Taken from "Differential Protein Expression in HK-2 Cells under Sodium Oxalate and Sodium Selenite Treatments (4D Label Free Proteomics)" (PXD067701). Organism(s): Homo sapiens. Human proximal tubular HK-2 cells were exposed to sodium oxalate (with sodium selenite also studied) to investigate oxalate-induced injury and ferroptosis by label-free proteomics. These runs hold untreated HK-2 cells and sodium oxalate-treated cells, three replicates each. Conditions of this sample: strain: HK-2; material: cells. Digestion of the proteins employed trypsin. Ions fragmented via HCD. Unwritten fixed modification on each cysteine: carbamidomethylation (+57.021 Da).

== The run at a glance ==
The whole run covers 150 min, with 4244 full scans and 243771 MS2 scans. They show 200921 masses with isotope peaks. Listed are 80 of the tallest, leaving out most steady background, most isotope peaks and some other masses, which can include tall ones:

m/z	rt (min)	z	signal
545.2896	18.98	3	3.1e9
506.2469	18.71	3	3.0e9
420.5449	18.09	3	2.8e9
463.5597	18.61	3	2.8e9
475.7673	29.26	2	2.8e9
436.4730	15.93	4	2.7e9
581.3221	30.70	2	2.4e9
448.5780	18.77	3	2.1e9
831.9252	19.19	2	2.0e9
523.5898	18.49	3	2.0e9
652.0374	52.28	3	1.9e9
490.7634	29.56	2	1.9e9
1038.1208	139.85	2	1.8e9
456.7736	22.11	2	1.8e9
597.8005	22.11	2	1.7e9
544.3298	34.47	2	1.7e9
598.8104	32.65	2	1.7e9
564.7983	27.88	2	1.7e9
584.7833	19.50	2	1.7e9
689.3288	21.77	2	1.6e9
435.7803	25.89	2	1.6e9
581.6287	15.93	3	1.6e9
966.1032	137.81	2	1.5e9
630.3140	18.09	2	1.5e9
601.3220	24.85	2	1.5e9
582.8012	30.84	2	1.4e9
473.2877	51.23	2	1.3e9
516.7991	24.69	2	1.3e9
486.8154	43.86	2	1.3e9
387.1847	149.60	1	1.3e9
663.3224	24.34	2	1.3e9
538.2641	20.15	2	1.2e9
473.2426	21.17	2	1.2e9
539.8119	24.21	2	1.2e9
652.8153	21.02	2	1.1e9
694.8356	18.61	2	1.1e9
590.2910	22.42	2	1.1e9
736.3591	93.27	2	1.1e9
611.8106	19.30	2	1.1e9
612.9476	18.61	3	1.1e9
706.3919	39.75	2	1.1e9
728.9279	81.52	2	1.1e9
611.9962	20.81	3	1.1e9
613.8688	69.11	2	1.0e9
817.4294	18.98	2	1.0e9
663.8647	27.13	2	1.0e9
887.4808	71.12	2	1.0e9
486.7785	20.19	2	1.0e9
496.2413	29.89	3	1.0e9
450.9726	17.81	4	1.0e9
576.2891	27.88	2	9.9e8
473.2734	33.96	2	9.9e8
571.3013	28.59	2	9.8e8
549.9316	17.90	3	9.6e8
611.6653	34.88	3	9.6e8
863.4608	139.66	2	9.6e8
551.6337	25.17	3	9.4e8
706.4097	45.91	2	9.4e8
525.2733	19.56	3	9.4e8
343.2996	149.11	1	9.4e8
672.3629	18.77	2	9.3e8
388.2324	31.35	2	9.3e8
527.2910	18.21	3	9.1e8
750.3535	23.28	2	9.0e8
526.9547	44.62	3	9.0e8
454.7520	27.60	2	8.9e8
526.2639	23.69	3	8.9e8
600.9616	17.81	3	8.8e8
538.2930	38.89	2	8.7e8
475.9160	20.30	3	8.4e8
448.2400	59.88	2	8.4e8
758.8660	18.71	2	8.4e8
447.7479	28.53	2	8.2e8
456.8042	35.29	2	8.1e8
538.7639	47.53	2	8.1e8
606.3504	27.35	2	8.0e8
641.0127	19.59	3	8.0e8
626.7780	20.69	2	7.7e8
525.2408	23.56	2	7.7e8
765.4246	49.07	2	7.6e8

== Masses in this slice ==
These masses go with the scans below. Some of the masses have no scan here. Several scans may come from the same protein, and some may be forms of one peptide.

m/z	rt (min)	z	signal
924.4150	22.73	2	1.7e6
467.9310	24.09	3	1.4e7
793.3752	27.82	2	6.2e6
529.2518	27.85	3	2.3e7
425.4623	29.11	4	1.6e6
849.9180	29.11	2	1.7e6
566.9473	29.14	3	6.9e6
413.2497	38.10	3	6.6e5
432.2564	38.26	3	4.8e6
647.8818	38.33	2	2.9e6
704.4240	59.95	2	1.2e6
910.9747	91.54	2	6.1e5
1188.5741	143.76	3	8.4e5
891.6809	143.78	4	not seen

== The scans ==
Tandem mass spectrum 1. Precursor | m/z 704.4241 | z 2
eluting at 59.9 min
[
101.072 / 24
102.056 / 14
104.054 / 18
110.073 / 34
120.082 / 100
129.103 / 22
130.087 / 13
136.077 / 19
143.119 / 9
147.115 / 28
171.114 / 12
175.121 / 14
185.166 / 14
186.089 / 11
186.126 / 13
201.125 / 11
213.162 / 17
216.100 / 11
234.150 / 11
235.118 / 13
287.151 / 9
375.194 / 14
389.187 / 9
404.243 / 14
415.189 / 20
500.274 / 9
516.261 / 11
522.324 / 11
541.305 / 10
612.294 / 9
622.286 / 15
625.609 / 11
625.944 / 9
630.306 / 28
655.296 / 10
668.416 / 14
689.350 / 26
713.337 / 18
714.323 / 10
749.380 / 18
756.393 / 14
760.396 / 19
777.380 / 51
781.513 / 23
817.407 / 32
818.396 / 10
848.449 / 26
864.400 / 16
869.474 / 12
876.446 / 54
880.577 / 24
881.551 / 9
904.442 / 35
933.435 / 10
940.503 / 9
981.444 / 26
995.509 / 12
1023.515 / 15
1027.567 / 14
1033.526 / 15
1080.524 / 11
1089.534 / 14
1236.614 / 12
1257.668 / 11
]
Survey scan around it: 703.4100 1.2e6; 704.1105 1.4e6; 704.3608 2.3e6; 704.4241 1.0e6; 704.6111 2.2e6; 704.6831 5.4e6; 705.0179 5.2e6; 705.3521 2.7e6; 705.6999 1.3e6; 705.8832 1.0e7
Annotation: 110.073: imm(H); 147.115: y(1); 880.577: y(8); 781.513: y(7); 129.103: y(1)-H2O; 415.189: b(4); 668.416: y(6); 102.056: imm(E); 130.087: y(1)-NH3; 171.114: b(2); 143.119: a(2)
Proposed peptide: LGEDIVITAHVLK
Confidence: 90%
Runners-up: none
Protein: Acyl-coenzyme A thioesterase 13 (ACOT13, Q9NPJ3)

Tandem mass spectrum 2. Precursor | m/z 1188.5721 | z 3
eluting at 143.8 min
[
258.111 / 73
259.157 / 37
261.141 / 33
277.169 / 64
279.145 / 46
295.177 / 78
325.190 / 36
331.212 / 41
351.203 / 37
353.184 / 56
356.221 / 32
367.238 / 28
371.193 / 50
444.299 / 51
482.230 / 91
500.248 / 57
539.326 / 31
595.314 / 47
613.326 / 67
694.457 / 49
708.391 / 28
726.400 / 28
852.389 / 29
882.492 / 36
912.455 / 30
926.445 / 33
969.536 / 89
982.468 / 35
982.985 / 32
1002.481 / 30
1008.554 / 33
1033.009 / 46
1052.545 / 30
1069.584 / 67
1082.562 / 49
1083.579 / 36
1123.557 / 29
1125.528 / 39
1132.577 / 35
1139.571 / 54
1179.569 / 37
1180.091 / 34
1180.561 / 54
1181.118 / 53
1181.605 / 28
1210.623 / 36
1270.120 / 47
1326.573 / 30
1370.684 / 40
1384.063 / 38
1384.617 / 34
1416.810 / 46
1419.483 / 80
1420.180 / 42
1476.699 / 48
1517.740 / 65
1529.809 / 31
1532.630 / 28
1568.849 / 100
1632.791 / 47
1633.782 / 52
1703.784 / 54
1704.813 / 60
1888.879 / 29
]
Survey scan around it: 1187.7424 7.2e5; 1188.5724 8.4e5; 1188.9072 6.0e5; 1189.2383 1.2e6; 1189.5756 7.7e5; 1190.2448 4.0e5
Annotation: 482.230: b(5)-H2O; 969.536: y(9); 258.111: b(3); 613.326: b(6); 353.184: b(4)-H2O; 1633.782: y(14) isotope; 444.299: y(4); 371.193: b(4); 595.314: b(6)-H2O; 1632.791: y(14); 331.212: y(3); 1370.684: y(12); 882.492: y(8); 356.221: int. LEL; 1002.481: y(18)^2; 912.455: b(9); 1888.879: y(17); 708.391: b(7)-H2O; 726.400: b(7)
Proposed peptide: EGALELLADLCENMDNAADFCQLSGMHLLVGR isolated at M+1
Confidence: 80%
Runners-up: EGALELLADLCEN[Deamidated]MDNAADFCQLSGMHLLVGR, probability 10%
Protein: Hsp70-binding protein 1 (HSPBP1, Q9NZL4)

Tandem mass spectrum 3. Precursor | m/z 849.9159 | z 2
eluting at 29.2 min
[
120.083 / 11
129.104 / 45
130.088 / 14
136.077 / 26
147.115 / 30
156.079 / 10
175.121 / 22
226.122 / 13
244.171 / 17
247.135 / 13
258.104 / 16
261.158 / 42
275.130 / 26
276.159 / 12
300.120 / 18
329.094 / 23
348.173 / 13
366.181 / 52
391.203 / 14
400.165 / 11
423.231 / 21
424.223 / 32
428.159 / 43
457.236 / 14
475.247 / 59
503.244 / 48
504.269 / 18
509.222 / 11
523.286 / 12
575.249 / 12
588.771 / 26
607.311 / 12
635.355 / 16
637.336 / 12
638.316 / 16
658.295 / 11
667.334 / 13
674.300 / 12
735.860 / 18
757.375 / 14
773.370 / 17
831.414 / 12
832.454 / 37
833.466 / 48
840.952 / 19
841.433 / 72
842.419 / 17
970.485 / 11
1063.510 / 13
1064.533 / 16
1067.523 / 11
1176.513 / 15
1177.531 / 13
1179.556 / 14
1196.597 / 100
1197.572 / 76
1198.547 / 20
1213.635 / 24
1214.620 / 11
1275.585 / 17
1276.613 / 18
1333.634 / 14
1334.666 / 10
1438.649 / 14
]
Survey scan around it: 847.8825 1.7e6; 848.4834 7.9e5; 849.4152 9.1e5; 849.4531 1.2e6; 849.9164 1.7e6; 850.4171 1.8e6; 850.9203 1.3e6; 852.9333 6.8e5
Annotation: 1196.597: y(9); 475.247: a(4); 366.181: b(3); 503.244: b(4); 129.104: y(1)-H2O; 261.158: y(2); 424.223: y(3); 147.115: y(1); 588.771: b(9)^2; 136.077: imm(Y); 735.860: y(11)^2; 1275.585: b(10); 773.370: int. PEWFNV; 638.316: b(10)^2; 1176.513: b(9); 1333.634: y(10); 1438.649: b(11); 130.088: y(1)-NH3; 1179.556: y(9)-NH3; 348.173: b(3)-H2O; 667.334: y(10)^2; 637.336: y(5); 674.300: int. PEWFN; 523.286: y(4); 120.083: imm(F); 970.485: y(7)
Proposed peptide: LDHHPEWFNVYNK
Confidence: 99%
Runners-up: none
Protein: Pterin-4-alpha-carbinolamine dehydratase (PCBD1, P61457)

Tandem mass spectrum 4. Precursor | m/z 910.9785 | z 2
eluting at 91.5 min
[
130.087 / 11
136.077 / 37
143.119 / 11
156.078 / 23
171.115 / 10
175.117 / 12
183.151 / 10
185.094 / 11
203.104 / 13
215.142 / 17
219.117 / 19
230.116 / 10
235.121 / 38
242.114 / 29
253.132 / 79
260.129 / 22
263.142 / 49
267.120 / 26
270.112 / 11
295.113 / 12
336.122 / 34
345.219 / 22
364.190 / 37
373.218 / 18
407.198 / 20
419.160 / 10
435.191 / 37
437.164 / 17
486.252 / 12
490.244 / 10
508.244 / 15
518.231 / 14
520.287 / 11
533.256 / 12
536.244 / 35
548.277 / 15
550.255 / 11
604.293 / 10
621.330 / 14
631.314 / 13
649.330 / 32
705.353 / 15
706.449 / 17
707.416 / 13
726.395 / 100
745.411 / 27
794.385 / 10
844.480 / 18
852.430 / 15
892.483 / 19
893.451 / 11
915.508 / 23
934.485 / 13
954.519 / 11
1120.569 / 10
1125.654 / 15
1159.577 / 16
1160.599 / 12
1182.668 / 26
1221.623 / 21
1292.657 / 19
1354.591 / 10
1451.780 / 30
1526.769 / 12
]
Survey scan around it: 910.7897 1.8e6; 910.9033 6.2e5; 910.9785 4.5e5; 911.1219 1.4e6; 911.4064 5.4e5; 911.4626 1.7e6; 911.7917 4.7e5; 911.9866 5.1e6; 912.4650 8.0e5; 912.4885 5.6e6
Annotation: 1221.623: y(11); 1292.657: y(12); 934.485: y(8); 175.117: y(1); 1120.569: y(10); 230.116: b(3)
Proposed peptide: SAAEAVATSVLTQMASQR
Confidence: 90%
Runners-up: none
Protein: Cyclic AMP-dependent transcription factor ATF-7 (ATF7, P17544)

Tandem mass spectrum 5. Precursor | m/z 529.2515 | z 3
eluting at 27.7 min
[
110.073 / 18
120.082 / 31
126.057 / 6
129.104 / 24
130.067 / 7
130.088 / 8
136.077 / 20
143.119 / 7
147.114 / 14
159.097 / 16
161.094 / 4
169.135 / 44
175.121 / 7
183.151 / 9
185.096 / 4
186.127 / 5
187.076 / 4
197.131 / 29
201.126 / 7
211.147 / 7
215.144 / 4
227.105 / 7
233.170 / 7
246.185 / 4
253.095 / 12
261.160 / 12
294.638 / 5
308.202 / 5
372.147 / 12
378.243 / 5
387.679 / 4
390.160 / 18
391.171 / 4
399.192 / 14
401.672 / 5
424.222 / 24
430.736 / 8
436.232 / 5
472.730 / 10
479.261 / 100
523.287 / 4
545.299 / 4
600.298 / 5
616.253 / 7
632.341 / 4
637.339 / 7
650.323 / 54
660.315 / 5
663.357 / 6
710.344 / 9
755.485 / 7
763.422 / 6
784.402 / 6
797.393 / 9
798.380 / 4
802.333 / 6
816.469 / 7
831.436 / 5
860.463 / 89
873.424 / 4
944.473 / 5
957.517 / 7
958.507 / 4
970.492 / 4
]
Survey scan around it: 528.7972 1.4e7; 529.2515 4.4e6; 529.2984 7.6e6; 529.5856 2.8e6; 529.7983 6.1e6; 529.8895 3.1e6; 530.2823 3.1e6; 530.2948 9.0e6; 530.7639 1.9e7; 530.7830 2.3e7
Compared with scan 3, this peptide measures about 113.08 Da lighter. The peaks in common include that scan's y(1), y(2), y(3), y(4), y(5) and y(7). Moved by the same mass: scan 3's b(3) to 253.095 (b(2) here), b(4) to 390.160 (b(3) here).
Annotation: 120.082: imm(F); 424.222: y(3); 129.104: y(1)-H2O; 136.077: imm(Y); 390.160: b(3); 110.073: imm(H); 147.114: y(1); 253.095: b(2); 261.160: y(2); 372.147: b(3)-H2O; 130.088: y(1)-NH3; 637.339: y(5); 616.253: b(5); 802.333: b(6); 784.402: y(6); 401.672: b(6)^2; 523.287: y(4); 970.492: y(7)
Proposed peptide: DHHPEWFNVYNK
Confidence: 99%
Runners-up: none
Protein: Pterin-4-alpha-carbinolamine dehydratase (PCBD1, P61457)

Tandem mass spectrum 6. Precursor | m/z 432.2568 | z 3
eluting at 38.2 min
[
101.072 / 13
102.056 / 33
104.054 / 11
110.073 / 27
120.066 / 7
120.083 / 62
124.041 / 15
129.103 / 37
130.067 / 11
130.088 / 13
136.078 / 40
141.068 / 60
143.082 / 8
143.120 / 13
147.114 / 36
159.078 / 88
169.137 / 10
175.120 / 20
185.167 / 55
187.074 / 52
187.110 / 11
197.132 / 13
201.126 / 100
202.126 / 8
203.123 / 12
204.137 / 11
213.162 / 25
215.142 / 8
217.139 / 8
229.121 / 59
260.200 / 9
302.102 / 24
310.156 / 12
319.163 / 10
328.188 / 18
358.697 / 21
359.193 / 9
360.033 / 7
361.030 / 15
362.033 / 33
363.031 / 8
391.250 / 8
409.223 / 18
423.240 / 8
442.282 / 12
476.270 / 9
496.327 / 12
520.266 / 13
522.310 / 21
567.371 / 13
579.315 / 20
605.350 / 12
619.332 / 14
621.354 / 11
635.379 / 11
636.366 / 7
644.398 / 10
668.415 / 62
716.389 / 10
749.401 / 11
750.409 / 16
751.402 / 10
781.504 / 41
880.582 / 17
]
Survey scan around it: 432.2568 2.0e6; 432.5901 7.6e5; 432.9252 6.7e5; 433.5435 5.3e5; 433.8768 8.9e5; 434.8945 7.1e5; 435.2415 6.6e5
Compared with scan 1, this peptide measures about 113.09 Da lighter. Shared peaks include that scan's y(1), y(6), y(7) and y(8). Moved by the same mass: that scan's b(4) to 302.102 (b(3) here).
Annotation: 159.078: a(2); 668.415: y(6); 187.074: b(2); 781.504: y(7); 129.103: y(1)-H2O; 147.114: y(1); 102.056: imm(E); 110.073: imm(H); 302.102: b(3); 409.223: int. TAHV; 880.582: y(8); 567.371: y(5); 130.088: y(1)-NH3; 496.327: y(4); 310.156: int. TAH; 260.200: y(2); 391.250: y(7)^2; 423.240: int. ITAH
Proposed peptide: GEDIVITAHVLK
Confidence: 99%
Runners-up: none
Protein: Acyl-coenzyme A thioesterase 13 (ACOT13, Q9NPJ3)

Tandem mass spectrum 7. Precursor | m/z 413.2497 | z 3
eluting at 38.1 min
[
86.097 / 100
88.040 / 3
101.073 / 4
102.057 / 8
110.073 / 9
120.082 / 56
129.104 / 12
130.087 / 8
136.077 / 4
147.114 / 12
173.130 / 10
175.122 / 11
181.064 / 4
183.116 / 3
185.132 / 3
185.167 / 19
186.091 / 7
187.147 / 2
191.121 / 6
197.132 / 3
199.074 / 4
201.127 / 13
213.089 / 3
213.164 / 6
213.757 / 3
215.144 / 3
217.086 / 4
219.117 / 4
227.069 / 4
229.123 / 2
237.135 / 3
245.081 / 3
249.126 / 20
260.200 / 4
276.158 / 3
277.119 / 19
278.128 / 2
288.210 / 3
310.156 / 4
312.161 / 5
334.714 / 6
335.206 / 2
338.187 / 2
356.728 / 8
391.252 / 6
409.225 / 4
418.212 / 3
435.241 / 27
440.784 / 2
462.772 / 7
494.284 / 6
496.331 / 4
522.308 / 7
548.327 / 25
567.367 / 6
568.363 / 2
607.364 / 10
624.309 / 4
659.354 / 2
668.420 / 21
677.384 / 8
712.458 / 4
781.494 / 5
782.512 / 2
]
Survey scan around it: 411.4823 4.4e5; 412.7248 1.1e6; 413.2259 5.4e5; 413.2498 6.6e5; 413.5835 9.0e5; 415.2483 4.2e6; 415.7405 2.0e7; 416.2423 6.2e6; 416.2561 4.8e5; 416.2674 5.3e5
Against scan 6, this peptide measures about 57.02 Da lighter. Shared peaks include scan 6's y(1), y(2), y(4), y(5), y(6), y(7) and y(7)^2. Shifted by that mass: that scan's b(3) to 245.081 (b(2) here).
Annotation: 86.097: imm(L/I); 668.420: y(6); 129.104: y(1)-H2O; 147.114: y(1); 110.073: imm(H); 130.087: y(1)-NH3; 102.057: a(1); 334.714: y(6)^2; 567.367: y(5); 391.252: y(7)^2; 781.494: y(7); 260.200: y(2); 227.069: b(2)-H2O; 409.225: int. TAHV; 310.156: int. TAH; 496.331: y(4); 217.086: a(2); 245.081: b(2); 88.040: imm(D); 440.784: y(8)^2
Proposed peptide: EDIVITAHVLK
Confidence: 99%
Runners-up: none
Protein: Acyl-coenzyme A thioesterase 13 (ACOT13, Q9NPJ3)

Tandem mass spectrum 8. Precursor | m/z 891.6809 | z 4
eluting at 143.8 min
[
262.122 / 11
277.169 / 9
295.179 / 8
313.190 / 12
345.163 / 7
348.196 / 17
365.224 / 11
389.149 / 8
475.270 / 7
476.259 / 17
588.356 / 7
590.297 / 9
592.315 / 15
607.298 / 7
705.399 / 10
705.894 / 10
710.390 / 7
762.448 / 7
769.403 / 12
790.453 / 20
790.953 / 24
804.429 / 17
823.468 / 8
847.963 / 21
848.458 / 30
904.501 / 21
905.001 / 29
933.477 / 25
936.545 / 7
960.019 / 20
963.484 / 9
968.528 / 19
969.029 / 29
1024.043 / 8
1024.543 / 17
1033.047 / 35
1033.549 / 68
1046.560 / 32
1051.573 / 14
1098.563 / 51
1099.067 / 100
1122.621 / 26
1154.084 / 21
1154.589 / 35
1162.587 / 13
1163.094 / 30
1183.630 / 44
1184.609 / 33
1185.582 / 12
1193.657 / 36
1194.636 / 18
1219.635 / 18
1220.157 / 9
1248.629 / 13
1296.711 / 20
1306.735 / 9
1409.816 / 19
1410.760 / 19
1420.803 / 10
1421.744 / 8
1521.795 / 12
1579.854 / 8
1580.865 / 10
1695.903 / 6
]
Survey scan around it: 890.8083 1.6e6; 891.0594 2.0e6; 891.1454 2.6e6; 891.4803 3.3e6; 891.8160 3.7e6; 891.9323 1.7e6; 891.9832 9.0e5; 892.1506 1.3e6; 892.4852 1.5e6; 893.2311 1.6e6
Annotation: none made
Proposed peptide: not identified

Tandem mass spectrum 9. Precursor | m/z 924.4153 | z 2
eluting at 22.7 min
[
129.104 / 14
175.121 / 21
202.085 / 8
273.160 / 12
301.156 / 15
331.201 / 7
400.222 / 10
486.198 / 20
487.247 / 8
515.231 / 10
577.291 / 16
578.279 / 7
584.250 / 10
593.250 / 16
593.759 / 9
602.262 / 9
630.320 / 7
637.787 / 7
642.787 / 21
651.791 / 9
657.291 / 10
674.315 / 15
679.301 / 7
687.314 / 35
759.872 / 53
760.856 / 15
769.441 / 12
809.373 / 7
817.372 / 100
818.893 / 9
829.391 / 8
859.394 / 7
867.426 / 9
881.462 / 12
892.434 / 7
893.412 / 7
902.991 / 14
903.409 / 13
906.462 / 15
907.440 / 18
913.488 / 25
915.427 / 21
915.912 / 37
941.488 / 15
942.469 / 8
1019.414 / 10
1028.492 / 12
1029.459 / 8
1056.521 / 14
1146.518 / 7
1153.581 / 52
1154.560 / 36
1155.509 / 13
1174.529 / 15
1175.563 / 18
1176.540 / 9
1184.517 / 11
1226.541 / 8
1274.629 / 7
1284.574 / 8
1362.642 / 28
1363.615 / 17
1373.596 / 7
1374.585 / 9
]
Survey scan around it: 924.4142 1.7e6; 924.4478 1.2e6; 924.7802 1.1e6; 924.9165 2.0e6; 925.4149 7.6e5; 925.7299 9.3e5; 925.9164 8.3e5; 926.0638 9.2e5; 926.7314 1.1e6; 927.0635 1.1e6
Annotation: 817.372: y(14)^2; 759.872: y(13)^2; 1362.642: y(12); 175.121: y(1); 486.198: b(4); 674.315: y(6); 657.291: y(6)-NH3; 1019.414: y(9); 829.391: b(7); 859.394: y(8)
Proposed peptide: [Acetyl]-GDDRPFVCNAPGCGQR
Confidence: 90%
Runners-up: none
Protein: Cyclic AMP-dependent transcription factor ATF-7 (ATF7, P17544)

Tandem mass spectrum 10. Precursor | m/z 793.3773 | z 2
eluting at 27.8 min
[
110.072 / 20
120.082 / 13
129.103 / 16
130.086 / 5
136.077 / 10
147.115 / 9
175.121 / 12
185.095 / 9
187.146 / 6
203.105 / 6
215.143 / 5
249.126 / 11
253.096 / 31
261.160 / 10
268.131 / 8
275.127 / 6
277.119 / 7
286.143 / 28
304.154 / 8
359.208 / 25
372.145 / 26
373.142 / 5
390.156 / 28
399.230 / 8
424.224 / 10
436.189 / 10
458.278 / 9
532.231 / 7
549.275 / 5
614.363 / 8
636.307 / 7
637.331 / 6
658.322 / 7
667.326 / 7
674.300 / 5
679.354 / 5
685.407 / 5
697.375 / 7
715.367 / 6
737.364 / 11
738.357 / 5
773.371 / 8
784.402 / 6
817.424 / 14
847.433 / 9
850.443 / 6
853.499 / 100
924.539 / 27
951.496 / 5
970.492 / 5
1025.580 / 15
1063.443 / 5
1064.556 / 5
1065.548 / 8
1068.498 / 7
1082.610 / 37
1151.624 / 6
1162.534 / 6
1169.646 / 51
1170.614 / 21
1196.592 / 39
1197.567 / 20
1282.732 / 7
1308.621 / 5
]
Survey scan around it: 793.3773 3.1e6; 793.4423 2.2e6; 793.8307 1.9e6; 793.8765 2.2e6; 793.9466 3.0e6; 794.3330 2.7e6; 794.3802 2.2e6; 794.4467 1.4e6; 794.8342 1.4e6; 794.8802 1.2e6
Same neutral mass as scan 5, in a different charge state and at about the same time. Recurring here: scan 5's b(2), b(3), y(1), y(2), y(3), y(5), y(6) and y(7).
Annotation: 1196.592: y(9); 253.096: b(2); 390.156: b(3); 372.145: b(3)-H2O; 110.072: imm(H); 129.103: y(1)-H2O; 120.082: imm(F); 261.160: y(2); 136.077: imm(Y); 424.224: y(3); 147.115: y(1); 773.371: int. PEWFNV; 532.231: b(8)^2; 667.326: y(10)^2; 658.322: y(10)-H2O^2; 1162.534: b(9); 637.331: y(5); 784.402: y(6); 130.086: y(1)-NH3; 970.492: y(7); 1063.443: b(8); 674.300: int. PEWFN
Proposed peptide: DHHPEWFNVYNK
Confidence: 99%
Runners-up: none
Protein: Pterin-4-alpha-carbinolamine dehydratase (PCBD1, P61457)

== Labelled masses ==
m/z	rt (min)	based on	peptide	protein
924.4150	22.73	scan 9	[Acetyl]-GDDRPFVCNAPGCGQR	ATF7
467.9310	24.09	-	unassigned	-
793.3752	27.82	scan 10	DHHPEWFNVYNK	PCBD1
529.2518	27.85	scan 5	DHHPEWFNVYNK	PCBD1
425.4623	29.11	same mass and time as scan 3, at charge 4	LDHHPEWFNVYNK	PCBD1
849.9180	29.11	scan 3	LDHHPEWFNVYNK	PCBD1
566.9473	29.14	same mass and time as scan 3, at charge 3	LDHHPEWFNVYNK	PCBD1
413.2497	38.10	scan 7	EDIVITAHVLK	ACOT13
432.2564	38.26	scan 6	GEDIVITAHVLK	ACOT13
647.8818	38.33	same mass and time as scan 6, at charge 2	GEDIVITAHVLK	ACOT13
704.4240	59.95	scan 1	LGEDIVITAHVLK	ACOT13
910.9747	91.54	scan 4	SAAEAVATSVLTQMASQR	ATF7
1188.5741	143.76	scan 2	EGALELLADLCENMDNAADFCQLSGMHLLVGR isolated at M+1 (modification uncertain)	HSPBP1
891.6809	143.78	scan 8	unassigned	-

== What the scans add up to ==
- Scans 1, 6 and 7: 3 peptides of Acyl-coenzyme A thioesterase 13 (ACOT13, Q9NPJ3). These scans cover residues 96-108 of its 140 residues.
- Scans 3, 5 and 10: 2 peptides of Pterin-4-alpha-carbinolamine dehydratase (PCBD1, P61457). These scans cover residues 60-72 of its 104 residues.
- Scans 4 and 9: 2 peptides of Cyclic AMP-dependent transcription factor ATF-7 (ATF7, P17544). These scans cover residues 2-17 and 444-461 of its 483 residues.